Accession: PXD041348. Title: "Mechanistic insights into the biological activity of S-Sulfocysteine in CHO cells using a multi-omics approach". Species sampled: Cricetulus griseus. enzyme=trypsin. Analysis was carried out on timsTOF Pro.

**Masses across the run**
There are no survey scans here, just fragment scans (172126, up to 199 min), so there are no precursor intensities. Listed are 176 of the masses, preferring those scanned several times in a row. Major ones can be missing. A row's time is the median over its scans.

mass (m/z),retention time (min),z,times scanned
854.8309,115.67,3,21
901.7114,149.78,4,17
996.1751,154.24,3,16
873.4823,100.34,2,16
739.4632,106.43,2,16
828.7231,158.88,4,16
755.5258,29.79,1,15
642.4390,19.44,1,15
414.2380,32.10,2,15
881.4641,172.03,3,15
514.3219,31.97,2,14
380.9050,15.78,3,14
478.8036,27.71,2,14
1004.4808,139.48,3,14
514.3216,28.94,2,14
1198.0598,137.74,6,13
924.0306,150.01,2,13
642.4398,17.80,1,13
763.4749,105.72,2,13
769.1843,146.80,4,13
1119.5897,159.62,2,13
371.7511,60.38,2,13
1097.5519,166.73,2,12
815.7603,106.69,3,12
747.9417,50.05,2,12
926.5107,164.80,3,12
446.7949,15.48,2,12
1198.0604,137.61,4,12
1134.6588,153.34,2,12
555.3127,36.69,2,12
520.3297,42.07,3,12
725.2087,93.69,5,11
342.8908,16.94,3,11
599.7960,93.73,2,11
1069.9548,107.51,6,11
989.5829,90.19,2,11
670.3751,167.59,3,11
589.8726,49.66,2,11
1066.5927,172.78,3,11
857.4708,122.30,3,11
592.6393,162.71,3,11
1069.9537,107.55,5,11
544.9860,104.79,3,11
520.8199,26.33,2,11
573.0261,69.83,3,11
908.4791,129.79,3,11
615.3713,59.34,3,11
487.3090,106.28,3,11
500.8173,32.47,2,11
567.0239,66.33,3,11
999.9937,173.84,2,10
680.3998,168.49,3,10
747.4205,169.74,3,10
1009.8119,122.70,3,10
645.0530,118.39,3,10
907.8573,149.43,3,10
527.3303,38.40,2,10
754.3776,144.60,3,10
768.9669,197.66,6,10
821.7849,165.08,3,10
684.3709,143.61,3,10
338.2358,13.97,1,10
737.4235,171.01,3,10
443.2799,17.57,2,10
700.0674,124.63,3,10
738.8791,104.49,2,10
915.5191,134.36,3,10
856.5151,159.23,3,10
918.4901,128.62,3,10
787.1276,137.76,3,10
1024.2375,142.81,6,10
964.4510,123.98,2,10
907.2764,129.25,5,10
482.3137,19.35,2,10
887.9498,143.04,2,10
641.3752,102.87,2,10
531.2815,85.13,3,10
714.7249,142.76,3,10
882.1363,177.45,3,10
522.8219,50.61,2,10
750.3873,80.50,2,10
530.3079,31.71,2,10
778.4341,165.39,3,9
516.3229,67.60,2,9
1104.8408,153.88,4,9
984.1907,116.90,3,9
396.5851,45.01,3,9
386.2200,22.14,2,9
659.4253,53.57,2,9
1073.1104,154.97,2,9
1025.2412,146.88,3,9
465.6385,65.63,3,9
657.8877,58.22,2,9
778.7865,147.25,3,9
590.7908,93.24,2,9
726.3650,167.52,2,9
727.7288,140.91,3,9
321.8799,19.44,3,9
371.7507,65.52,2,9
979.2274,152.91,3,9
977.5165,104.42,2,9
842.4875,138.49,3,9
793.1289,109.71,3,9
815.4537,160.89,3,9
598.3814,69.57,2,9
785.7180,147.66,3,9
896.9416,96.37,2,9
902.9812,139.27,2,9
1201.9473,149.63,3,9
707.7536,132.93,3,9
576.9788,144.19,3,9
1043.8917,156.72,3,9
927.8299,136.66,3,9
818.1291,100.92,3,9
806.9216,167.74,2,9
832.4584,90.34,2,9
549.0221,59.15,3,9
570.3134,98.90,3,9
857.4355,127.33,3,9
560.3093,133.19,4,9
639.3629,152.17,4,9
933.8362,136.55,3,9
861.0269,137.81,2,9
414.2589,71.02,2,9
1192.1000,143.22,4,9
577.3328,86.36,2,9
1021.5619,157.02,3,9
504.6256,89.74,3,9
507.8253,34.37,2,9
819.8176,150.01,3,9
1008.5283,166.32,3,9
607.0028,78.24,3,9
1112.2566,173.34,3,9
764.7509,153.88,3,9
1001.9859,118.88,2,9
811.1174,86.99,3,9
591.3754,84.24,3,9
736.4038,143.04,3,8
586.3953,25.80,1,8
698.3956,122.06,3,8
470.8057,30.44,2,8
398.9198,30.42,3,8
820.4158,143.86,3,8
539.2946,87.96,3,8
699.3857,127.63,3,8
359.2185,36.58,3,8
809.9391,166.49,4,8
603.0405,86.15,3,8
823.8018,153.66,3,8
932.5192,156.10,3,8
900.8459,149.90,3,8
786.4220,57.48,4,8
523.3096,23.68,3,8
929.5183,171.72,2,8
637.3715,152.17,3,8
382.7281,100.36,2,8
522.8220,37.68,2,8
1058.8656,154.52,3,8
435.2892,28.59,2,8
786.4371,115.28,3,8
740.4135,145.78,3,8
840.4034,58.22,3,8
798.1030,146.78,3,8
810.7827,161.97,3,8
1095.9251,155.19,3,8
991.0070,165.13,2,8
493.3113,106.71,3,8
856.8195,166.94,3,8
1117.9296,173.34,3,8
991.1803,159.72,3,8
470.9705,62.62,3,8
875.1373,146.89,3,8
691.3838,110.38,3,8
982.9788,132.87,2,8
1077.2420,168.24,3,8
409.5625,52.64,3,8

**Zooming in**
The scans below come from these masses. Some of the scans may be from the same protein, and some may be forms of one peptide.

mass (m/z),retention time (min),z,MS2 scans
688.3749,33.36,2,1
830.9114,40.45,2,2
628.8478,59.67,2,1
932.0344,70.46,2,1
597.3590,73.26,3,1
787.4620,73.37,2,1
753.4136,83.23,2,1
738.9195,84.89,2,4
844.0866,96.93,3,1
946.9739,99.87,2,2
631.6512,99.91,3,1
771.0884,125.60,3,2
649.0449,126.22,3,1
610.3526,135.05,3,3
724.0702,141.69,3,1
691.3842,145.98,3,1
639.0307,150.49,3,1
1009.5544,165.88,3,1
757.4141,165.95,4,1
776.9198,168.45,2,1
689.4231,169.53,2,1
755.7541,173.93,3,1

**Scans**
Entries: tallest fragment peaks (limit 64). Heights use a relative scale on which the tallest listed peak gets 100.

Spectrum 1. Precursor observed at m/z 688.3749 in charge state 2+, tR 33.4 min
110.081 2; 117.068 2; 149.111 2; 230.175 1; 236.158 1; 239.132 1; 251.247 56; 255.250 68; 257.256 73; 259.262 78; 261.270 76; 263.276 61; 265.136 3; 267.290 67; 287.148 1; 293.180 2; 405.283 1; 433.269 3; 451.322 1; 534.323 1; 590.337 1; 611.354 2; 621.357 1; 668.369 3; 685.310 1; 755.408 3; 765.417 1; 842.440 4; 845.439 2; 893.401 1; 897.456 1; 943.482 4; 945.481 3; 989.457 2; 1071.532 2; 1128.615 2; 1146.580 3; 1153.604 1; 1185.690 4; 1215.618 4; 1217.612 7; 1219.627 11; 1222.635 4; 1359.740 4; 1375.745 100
Possible sequences:
1. [TMTpro]-QTSSGC[Carbamidomethyl]K[TMTpro]	90%
Source protein: DNA-dependent protein kinase catalytic subunit (Prkdc, A0A9J7FV80)
What each peak is: 405.28: a1, 451.32: y1, 534.32: b2, 611.35: y2, 621.36: b3, 668.37: y3, 755.41: y4, 765.42: b5, 842.44: y5, 943.48: y6

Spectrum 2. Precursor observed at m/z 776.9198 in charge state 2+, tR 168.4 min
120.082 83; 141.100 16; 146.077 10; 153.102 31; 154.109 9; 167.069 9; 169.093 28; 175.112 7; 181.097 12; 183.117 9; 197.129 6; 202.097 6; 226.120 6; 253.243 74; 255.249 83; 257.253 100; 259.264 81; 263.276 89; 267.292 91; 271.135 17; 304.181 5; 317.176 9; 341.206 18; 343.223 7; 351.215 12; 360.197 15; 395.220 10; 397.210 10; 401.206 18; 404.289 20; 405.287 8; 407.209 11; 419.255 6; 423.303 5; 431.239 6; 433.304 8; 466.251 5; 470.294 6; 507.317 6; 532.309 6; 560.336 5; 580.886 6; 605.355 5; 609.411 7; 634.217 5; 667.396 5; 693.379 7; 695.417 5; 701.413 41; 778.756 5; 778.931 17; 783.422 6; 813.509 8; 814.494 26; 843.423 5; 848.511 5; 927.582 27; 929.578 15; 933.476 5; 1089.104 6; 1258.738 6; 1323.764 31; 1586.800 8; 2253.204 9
Possible sequences: no reliable match

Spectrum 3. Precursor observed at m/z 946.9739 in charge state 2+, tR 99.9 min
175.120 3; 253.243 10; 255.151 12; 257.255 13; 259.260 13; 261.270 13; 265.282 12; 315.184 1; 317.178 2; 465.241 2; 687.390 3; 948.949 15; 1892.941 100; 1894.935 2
Possible sequences:
1. [TMTpro]-C[Carbamidomethyl]PLC[Carbamidomethyl]QQDWVVQR	90%
Source protein: RING-box protein 2 (Rnf7, A0A8C2MV87)
What each peak is: 175.12: y1, 465.24: b1, 687.39: y5, 1892.94: precursor

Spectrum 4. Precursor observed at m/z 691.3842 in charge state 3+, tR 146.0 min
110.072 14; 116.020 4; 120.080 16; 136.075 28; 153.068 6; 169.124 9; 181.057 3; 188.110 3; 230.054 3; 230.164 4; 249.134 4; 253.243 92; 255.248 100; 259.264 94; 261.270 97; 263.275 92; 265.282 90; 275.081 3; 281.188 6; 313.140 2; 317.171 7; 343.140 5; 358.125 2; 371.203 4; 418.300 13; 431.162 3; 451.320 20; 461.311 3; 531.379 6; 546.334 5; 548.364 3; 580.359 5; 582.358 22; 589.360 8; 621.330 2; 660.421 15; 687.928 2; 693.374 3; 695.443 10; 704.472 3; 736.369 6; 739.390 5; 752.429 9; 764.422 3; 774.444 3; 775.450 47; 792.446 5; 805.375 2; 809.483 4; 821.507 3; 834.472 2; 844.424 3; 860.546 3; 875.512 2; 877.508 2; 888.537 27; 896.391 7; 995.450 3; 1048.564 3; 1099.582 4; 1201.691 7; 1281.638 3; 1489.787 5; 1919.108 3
Possible sequences:
1. [TMTpro]-LLEDLC[Carbamidomethyl]NTNLMK[TMTpro]	99%
Source protein: DNA-dependent protein kinase catalytic subunit (Prkdc, A0A9J7FV80)
What each peak is: 418.30: b1, 451.32: y1, 531.38: b2, 582.36: y2, 660.42: b3, 695.44: y3, 775.45: b4, 792.45: y4-NH3, 809.48: y4, 888.54: b5, 1048.56: b6

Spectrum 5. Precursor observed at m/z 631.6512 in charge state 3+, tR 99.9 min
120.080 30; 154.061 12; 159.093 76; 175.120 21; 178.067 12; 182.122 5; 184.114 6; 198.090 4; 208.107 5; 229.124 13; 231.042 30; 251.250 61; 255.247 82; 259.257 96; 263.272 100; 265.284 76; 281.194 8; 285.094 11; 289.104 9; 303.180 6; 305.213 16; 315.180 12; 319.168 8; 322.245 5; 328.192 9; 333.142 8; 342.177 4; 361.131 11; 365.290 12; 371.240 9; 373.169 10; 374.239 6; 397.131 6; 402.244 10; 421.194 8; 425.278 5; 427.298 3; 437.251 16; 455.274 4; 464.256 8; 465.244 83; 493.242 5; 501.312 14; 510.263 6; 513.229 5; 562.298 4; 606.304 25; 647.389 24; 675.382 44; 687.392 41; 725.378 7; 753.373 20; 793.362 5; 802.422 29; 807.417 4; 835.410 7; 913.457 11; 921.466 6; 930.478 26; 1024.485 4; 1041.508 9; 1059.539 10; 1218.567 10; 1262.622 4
Same neutral mass as scan 3, at another charge and at about the same time. Shared peaks include scan 3's b1, y1 and y5.
Possible sequences:
1. [TMTpro]-C[Carbamidomethyl]PLC[Carbamidomethyl]QQDWVVQR	99%
Source protein: RING-box protein 2 (Rnf7, A0A8C2MV87)
What each peak is: 159.09: imm. W, 175.12: y1, 303.18: y2, 305.21: cleaved tag, 402.24: y3, 437.25: a1, 465.24: b1, 501.31: y4, 562.30: b2, 647.39: a3, 675.38: b3, 687.39: y5, 802.42: y6, 807.42: a4, 835.41: b4, 913.46: y7-NH3, 930.48: y7, 1041.51: y8-NH3, 1218.57: y9

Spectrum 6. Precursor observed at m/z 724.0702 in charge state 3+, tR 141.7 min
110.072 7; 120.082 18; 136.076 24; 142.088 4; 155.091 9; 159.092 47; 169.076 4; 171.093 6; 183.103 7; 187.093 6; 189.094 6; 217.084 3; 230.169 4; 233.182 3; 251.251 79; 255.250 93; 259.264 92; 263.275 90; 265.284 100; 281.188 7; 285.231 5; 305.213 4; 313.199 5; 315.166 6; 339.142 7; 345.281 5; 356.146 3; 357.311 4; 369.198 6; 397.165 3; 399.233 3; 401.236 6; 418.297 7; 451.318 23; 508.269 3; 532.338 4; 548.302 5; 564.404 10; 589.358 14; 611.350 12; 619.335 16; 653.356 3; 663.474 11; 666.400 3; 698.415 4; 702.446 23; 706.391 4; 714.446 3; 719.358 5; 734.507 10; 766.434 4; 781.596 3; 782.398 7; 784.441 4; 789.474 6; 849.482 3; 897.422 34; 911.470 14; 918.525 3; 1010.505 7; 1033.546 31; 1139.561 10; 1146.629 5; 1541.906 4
Possible sequences:
1. [TMTpro]-INGLSEDLIWNC[Carbamidomethyl]K[TMTpro]	90%
Source protein: SWI/SNF-related matrix-associated actin-dependent regulator of chromatin subfamily A containing DEAD/H box 1 (Smarcad1, A0A8C2MA01)
What each peak is: 159.09: imm. W, 305.21: cleaved tag, 418.30: b1, 451.32: y1, 532.34: b2, 589.36: b3, 611.35: y2, 702.45: b4, 789.47: b5, 911.47: y4, 918.53: b6, 1033.55: b7, 1146.63: b8
Further peaks fit a co-eluting peptide: [TMTpro]-ENAYDLEANLAVLK[TMTpro] [z=3] - 548.30: b2, 564.40: y2, 619.34: b3, 663.47: y3, 734.51: y4, 782.40: b4, 897.42: b5, 1010.51: b6

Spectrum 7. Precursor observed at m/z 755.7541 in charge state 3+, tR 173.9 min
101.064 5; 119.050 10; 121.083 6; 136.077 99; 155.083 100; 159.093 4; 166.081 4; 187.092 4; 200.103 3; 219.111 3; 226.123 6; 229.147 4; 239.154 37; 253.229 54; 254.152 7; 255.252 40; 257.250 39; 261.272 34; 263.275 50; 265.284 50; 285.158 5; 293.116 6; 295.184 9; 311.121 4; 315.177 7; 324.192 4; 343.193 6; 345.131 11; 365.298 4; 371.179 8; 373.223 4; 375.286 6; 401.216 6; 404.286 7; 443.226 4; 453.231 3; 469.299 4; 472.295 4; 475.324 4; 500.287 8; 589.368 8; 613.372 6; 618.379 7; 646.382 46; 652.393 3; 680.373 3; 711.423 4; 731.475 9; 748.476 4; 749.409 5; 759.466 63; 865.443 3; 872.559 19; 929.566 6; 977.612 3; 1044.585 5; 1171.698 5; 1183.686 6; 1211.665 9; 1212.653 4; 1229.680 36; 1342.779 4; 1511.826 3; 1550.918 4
Possible sequences:
1. [TMTpro]-VANGLLGDQGLPGVFVLYE	99%
Source protein: Endoplasmic reticulum-Golgi intermediate compartment protein (Ergic3, G3HAQ9)
What each peak is: 136.08: imm. Y, 254.15: int(PGV), 285.16: int(NGL), 293.12: y2-H2O, 311.12: y2, 401.22: int(PGVF), 404.29: b1, 475.32: b2, 500.29: int(PGVFV), 589.37: b3, 613.37: int(PGVFVL), 646.38: b4, 731.48: a5, 759.47: b5, 872.56: b6, 929.57: b7, 1044.59: b8, 1211.67: b10-H2O, 1212.65: b10-NH3, 1229.68: b10, 1342.78: b11

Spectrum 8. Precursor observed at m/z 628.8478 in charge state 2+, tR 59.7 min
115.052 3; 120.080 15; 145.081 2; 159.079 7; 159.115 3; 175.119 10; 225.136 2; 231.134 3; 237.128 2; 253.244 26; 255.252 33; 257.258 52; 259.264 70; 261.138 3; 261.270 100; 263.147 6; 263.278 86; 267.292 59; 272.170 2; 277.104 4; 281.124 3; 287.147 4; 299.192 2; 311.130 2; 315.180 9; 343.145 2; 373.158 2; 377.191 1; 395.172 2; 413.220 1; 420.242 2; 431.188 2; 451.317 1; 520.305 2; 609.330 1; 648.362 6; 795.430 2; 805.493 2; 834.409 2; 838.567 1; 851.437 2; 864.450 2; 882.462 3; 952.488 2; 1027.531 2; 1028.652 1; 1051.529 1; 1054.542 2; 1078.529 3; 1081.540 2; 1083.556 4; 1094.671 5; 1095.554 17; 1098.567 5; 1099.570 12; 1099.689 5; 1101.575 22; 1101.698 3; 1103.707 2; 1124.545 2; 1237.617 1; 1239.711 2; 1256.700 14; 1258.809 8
Possible sequences:
1. [TMTpro]-TNQFSVTR	90%
Source protein: Endoplasmic reticulum-Golgi intermediate compartment protein (Ergic3, G3HAQ9)
What each peak is: 120.08: imm. F, 175.12: y1, 520.31: b2, 609.33: y5, 648.36: b3, 795.43: b4, 834.41: y7-NH3, 851.44: y7, 864.45: b5-H2O, 882.46: b5

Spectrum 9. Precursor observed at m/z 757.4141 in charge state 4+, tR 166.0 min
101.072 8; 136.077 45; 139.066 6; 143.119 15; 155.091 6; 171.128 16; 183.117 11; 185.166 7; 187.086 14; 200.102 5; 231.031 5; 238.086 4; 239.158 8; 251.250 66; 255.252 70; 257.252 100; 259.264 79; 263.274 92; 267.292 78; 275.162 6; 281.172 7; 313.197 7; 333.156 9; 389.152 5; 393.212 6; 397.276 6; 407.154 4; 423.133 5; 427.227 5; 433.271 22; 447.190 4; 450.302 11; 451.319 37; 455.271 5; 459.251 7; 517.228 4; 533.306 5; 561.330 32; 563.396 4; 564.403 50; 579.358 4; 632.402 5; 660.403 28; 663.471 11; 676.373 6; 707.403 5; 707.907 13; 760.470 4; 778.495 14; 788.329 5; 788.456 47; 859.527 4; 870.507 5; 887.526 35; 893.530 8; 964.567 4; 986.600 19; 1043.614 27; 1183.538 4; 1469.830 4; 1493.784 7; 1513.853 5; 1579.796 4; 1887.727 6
Possible sequences:
1. [TMTpro]-QQVQVVGLQEYLVNC[Carbamidomethyl]ADDVIK[TMTpro]	99%
Source protein: Kinesin-like protein KIF2C (KIF2C, P70096)
What each peak is: 101.07: imm. Q, 136.08: imm. Y, 433.27: b1, 451.32: y1, 561.33: b2, 564.40: y2, 632.40: a3, 660.40: b3, 663.47: y3, 778.50: y4, 788.46: b4, 859.53: a5, 870.51: b5-NH3, 887.53: b5, 893.53: y5, 964.57: y6, 986.60: b6, 1043.61: b7

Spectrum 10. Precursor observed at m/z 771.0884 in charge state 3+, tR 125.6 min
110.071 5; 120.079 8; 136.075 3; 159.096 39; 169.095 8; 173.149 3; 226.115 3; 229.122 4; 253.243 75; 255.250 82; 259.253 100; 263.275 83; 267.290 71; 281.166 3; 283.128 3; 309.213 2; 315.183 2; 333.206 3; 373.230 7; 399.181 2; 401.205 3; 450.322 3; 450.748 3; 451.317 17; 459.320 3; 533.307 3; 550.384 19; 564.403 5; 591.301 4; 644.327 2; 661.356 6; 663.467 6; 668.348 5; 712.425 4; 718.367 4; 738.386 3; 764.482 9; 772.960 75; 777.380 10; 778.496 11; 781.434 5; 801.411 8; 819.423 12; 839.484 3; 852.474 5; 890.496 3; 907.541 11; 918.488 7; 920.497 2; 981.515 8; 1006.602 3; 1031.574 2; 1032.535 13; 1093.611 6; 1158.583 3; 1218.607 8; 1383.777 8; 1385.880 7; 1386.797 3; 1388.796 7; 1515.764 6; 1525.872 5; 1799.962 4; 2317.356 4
Possible sequences:
1. [TMTpro]-NNQGTVNWSVEDIVK[TMTpro]	99%
Source protein: Importin subunit alpha (Kpna2, G3HCT1)
What each peak is: 451.32: y1, 550.38: y2, 644.33: b3-NH3, 661.36: b3, 663.47: y3, 718.37: b4, 778.50: y4, 801.41: b5-H2O, 819.42: b5, 890.50: y5-NH3, 907.54: y5, 918.49: b6, 1006.60: y6, 1032.54: b7, 1218.61: b8

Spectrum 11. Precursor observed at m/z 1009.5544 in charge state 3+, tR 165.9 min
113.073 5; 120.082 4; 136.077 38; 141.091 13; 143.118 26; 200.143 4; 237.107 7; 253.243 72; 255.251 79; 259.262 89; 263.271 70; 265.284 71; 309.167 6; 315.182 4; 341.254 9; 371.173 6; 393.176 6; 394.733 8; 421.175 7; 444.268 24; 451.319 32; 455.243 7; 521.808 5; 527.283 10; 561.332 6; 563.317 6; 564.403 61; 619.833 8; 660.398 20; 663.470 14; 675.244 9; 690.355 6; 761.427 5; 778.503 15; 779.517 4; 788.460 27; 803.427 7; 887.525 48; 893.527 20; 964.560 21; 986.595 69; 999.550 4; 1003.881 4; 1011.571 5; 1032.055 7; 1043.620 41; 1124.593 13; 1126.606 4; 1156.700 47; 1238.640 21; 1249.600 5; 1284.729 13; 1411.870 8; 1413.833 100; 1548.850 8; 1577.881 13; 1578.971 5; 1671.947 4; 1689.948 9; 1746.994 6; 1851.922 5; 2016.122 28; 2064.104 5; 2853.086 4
The same neutral mass as scan 9, in a different charge state and at about the same time. Shared peaks include scan 9's b6, b7, y1, y2, y3, y4, y5 and y6.
Possible sequences:
1. [TMTpro]-QQVQVVGLQEYLVNC[Carbamidomethyl]ADDVIK[TMTpro]	99%
Source protein: Kinesin-like protein KIF2C (KIF2C, P70096)
What each peak is: 136.08: imm. Y, 451.32: y1, 561.33: b2, 564.40: y2, 660.40: b3, 663.47: y3, 778.50: y4, 788.46: b4, 887.53: b5, 893.53: y5, 964.56: y6, 986.60: b6, 1003.88: precursor-NH3+++, 1043.62: b7, 1124.59: y7, 1156.70: b8, 1238.64: y8, 1671.95: b12-H2O, 1689.95: b12

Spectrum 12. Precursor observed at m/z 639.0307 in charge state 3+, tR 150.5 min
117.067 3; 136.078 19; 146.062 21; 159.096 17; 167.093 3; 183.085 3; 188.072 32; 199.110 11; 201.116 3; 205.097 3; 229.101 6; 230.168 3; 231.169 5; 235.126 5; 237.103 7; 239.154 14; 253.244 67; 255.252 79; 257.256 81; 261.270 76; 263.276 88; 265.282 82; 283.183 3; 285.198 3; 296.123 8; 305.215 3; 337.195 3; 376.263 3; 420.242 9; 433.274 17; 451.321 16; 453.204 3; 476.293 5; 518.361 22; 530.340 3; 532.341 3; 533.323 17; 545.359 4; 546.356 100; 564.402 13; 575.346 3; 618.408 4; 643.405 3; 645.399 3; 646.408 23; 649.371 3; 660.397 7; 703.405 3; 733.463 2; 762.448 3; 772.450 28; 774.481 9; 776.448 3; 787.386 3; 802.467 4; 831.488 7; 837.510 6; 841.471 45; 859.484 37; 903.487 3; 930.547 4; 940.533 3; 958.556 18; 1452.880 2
Possible sequences:
1. [TMTpro]-DILPC[Carbamidomethyl]LDGYLK[TMTpro]	60%
Source protein: DNA-dependent protein kinase catalytic subunit (Prkdc, A0A9J7FV80), if the peptide is right
What each peak is: 136.08: imm. Y, 305.22: cleaved tag, 420.24: b1, 451.32: y1, 533.32: b2, 564.40: y2, 618.41: a3, 646.41: b3, 903.49: b5

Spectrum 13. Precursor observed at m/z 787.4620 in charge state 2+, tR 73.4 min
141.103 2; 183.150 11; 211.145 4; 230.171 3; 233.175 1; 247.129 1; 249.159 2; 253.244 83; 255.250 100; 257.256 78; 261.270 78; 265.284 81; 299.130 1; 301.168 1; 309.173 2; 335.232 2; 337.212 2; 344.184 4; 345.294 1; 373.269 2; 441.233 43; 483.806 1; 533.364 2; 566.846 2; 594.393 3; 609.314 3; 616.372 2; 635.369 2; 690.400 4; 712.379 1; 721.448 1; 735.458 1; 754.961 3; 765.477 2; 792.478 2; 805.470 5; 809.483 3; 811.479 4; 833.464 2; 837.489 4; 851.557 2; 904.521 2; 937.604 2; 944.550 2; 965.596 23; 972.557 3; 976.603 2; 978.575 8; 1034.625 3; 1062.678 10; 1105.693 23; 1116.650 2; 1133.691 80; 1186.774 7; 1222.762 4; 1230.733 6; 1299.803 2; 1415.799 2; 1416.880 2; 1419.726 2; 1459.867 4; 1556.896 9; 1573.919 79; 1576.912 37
Possible sequences:
1. [TMTpro]-NK[TMTpro]NPAPPLD	95%
Source protein: Importin subunit alpha (Kpna2, G3HCT1)
What each peak is: 247.13: y2, 344.18: y3, 441.23: y4, 609.31: y6, 851.56: b2, 937.60: a3, 965.60: b3, 1105.69: a5, 1116.65: b5-NH3, 1133.69: b5, 1230.73: b6, 1573.92: precursor

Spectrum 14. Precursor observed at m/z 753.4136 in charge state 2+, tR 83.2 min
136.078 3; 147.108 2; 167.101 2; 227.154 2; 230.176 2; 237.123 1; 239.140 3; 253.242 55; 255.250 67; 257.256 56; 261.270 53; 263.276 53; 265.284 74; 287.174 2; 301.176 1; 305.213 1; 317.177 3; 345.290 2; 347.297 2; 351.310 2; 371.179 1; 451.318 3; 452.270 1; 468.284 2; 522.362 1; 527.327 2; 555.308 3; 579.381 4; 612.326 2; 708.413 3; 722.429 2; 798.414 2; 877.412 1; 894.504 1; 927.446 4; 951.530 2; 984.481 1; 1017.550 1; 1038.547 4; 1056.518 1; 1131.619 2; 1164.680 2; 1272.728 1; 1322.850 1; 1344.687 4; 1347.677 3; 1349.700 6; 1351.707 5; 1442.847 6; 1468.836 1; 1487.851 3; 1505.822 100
Possible sequences:
1. [TMTpro]-YSGWEGAK[TMTpro]	90%
Source protein: Solute carrier family 7 (cationic amino acid transporter, y+ system), member 1 (Slc7a1, A0A8C2QLB8)
What each peak is: 136.08: imm. Y, 305.21: cleaved tag, 451.32: y1, 468.28: b1, 522.36: y2, 555.31: b2, 579.38: y3, 612.33: b3, 708.41: y4, 798.41: b4, 894.50: y5, 927.45: b5, 951.53: y6, 984.48: b6, 1038.55: y7, 1505.82: precursor

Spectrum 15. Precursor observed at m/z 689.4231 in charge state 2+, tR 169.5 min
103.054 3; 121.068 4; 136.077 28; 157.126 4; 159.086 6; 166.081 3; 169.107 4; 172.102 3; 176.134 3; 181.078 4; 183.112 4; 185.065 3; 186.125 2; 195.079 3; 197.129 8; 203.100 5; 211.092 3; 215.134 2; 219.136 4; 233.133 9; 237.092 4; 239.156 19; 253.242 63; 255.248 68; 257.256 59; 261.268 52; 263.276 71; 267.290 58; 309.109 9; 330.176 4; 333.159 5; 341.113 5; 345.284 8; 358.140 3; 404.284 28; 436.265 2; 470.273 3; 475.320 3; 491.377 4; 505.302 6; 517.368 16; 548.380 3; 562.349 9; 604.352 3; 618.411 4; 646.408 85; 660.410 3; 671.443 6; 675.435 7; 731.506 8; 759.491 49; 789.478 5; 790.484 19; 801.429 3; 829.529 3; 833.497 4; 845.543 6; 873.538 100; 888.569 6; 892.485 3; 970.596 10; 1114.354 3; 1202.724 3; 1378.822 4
Possible sequences: not identified

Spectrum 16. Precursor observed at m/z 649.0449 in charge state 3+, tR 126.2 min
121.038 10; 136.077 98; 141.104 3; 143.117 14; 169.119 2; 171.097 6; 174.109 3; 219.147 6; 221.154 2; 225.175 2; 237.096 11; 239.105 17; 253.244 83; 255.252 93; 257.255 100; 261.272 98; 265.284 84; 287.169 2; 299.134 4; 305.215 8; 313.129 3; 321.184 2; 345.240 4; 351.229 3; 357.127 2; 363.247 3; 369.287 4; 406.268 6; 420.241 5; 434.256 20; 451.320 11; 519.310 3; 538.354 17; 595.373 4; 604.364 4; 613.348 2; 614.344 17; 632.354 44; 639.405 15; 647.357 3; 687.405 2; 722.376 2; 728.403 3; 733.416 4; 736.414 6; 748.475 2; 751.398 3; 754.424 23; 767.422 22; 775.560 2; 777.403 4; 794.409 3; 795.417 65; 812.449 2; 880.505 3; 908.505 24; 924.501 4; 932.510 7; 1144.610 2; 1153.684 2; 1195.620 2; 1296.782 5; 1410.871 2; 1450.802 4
Possible sequences:
1. [TMTpro]-EPTYLLGIDTSK[TMTpro]	99%
Source protein: WD repeat-containing protein 89 (Wdr89, A0A9J7G1K7)
What each peak is: 136.08: imm. Y, 305.22: cleaved tag, 406.27: a1, 434.26: b1, 451.32: y1, 519.31: y7++, 538.35: y2, 604.36: a3, 614.34: b3-H2O, 632.35: b3, 639.41: y3, 736.41: y4-H2O, 754.42: y4, 767.42: a4, 777.40: b4-H2O, 795.42: b4, 880.51: a5, 908.51: b5

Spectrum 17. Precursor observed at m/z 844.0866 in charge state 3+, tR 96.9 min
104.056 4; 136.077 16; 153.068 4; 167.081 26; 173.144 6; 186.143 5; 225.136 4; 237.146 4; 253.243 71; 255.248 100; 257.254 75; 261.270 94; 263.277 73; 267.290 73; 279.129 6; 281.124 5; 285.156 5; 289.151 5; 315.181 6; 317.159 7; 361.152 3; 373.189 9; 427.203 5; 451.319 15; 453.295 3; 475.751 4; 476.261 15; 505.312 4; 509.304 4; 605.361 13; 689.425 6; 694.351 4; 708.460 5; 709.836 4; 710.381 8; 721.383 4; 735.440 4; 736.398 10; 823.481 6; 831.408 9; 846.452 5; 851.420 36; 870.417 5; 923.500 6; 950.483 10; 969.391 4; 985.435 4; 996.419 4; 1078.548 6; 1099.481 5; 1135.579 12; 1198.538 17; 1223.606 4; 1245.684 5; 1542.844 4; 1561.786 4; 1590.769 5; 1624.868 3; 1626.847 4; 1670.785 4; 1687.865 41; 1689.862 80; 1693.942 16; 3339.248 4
Possible sequences:
1. [TMTpro]-FGNSC[Carbamidomethyl]DNVYSASTDGTVK[TMTpro]	90%
Source protein: WD repeat-containing protein 89 (Wdr89, A0A9J7G1K7)
What each peak is: 136.08: imm. Y, 451.32: y1, 509.30: b2, 708.46: y4, 710.38: b4, 823.48: y5, 870.42: b5, 985.44: b6, 1099.48: b7, 1198.54: b8

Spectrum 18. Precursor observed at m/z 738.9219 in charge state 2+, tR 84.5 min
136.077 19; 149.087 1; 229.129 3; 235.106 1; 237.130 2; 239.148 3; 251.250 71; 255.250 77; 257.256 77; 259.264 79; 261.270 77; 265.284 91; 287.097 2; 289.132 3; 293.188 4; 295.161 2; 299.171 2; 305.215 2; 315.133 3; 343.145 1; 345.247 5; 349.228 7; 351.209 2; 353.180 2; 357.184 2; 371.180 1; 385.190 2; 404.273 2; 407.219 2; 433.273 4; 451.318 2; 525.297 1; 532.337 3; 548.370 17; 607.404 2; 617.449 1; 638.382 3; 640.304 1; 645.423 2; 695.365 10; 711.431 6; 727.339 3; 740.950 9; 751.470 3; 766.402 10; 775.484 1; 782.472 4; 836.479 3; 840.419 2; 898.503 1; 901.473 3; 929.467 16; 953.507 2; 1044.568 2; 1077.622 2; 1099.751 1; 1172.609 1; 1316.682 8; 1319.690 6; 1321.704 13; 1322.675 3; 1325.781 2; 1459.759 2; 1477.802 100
Possible sequences:
1. [TMTpro]-QFDAYPK[TMTpro]	90%
Source protein: Endoplasmic reticulum-Golgi intermediate compartment protein (Ergic3, G3HAQ9)
What each peak is: 136.08: imm. Y, 305.22: cleaved tag, 433.27: b1, 451.32: y1, 548.37: y2, 695.37: b3, 711.43: y3, 766.40: b4, 782.47: y4, 901.47: a5, 929.47: b5, 1044.57: y6
Further peaks fit a co-eluting peptide: [TMTpro]-GYLISGSSYAR [z=2] - 525.30: b2, 638.38: b3, 640.30: y6, 727.34: y7, 840.42: y8, 953.51: y9

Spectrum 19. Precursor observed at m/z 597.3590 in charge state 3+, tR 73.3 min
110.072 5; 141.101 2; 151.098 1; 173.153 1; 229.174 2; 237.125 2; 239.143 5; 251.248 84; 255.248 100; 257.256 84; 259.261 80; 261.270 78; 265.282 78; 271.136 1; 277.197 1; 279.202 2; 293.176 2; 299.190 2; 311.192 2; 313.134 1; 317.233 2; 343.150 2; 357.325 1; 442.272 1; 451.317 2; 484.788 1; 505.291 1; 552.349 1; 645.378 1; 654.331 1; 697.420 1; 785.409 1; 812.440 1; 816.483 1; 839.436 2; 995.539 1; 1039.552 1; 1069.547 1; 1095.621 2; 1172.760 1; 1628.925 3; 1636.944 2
Possible sequences:
1. [TMTpro]-K[TMTpro]DDQMLK[TMTpro]	90%
Source protein: Importin subunit alpha (Kpna2, G3HCT1)
What each peak is: 451.32: y1, 1095.62: b4

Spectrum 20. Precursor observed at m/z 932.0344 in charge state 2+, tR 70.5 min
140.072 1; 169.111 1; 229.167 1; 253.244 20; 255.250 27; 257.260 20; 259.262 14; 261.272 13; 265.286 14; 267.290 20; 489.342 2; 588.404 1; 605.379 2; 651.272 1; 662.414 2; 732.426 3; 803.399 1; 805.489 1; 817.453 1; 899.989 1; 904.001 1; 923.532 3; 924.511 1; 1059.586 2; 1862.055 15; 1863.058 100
Possible sequences:
1. [TMTpro]-ALQDQAQAAGPGK[TMTpro]	90%
Source protein: LOW QUALITY PROTEIN: zinc finger CCHC domain-containing protein 3 (LOC100765833, A0A9J7FK84)
What each peak is: 489.34: b2, 662.41: y4, 732.43: b4, 923.53: precursor-NH3++, 1059.59: b7, 1863.06: precursor

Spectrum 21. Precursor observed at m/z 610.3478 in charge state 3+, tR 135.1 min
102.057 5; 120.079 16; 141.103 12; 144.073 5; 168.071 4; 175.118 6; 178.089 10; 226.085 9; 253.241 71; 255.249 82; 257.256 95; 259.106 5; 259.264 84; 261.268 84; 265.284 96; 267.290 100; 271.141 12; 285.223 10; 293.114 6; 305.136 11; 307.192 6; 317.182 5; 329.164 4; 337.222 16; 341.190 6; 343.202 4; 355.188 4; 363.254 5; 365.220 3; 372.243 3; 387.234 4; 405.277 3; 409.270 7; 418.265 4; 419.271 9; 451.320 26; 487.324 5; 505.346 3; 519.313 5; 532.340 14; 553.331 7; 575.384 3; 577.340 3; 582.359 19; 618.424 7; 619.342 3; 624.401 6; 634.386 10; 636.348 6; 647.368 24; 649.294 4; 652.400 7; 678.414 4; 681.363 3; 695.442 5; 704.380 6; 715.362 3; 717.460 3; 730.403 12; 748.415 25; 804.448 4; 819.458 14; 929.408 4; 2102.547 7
Possible sequences:
1. [TMTpro]-NLDTAVSELMK[TMTpro]	90%
Source protein: DNA-dependent protein kinase catalytic subunit (Prkdc, A0A9J7FV80)
What each peak is: 451.32: y1, 532.34: b2, 582.36: y2, 647.37: b3, 678.41: y3-NH3, 695.44: y3, 730.40: b4-H2O, 748.42: b4, 819.46: b5

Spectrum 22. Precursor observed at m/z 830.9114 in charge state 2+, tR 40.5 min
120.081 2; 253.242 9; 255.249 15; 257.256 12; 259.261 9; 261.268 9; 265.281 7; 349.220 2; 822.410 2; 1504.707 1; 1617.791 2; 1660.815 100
Possible sequences:
1. [TMTpro]-TSGQTFANSNSSR	60%
Source protein: Kinesin-like protein KIF2C (KIF2C, P70096), if the peptide is right
What each peak is: 120.08: imm. F, 822.41: precursor-NH3++, 1660.82: precursor

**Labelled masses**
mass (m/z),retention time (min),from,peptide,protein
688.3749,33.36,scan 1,[TMTpro]-QTSSGC[Carbamidomethyl]K[TMTpro],Prkdc
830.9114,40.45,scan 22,[TMTpro]-TSGQTFANSNSSR (uncertain),"KIF2C, if the peptide is right"
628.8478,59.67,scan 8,[TMTpro]-TNQFSVTR,Ergic3
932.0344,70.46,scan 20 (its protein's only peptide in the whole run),[TMTpro]-ALQDQAQAAGPGK[TMTpro],LOW QUALITY PROTEIN: zinc finger CCHC domain-containing protein 3 (A0A9J7FK84) (rests on one peptide)
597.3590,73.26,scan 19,[TMTpro]-K[TMTpro]DDQMLK[TMTpro],Kpna2
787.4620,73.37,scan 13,[TMTpro]-NK[TMTpro]NPAPPLD,Kpna2
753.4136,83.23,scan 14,[TMTpro]-YSGWEGAK[TMTpro],Slc7a1
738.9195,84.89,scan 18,[TMTpro]-QFDAYPK[TMTpro],Ergic3
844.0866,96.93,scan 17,[TMTpro]-FGNSC[Carbamidomethyl]DNVYSASTDGTVK[TMTpro],Wdr89
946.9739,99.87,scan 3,[TMTpro]-C[Carbamidomethyl]PLC[Carbamidomethyl]QQDWVVQR,Rnf7
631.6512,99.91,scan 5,[TMTpro]-C[Carbamidomethyl]PLC[Carbamidomethyl]QQDWVVQR,Rnf7
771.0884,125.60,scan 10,[TMTpro]-NNQGTVNWSVEDIVK[TMTpro],Kpna2
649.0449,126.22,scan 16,[TMTpro]-EPTYLLGIDTSK[TMTpro],Wdr89
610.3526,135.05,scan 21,[TMTpro]-NLDTAVSELMK[TMTpro],Prkdc
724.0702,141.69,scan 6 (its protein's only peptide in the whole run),[TMTpro]-INGLSEDLIWNC[Carbamidomethyl]K[TMTpro],Smarcad1 (rests on one peptide)
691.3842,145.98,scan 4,[TMTpro]-LLEDLC[Carbamidomethyl]NTNLMK[TMTpro],Prkdc
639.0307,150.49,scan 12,[TMTpro]-DILPC[Carbamidomethyl]LDGYLK[TMTpro] (uncertain),"Prkdc, if the peptide is right"
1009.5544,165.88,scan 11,[TMTpro]-QQVQVVGLQEYLVNC[Carbamidomethyl]ADDVIK[TMTpro],KIF2C
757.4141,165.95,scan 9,[TMTpro]-QQVQVVGLQEYLVNC[Carbamidomethyl]ADDVIK[TMTpro],KIF2C
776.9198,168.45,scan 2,no label,-
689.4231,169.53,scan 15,no label,-
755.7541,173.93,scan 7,[TMTpro]-VANGLLGDQGLPGVFVLYE,Ergic3

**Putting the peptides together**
- Scans 1, 4 and 21: 3 peptides of DNA-dependent protein kinase catalytic subunit (Prkdc, A0A9J7FV80). These scans cover residues 1364-1375, 1578-1588 and 3555-3561 of its 4135 residues. Scan 12 may belong here too.
- Scans 7, 8 and 18: 3 peptides of Endoplasmic reticulum-Golgi intermediate compartment protein (Ergic3, G3HAQ9). These scans cover residues 9-15, 297-304 and 308-326 of its 383 residues.
- Scans 10, 13 and 19: 3 peptides of Importin subunit alpha (Kpna2, G3HCT1). These scans cover residues 43-49, 69-83 and 239-247 of its 529 residues.
- Scans 16 and 17: 2 peptides of WD repeat-containing protein 89 (Wdr89, A0A9J7G1K7). These scans cover residues 73-84 and 129-146 of its 437 residues.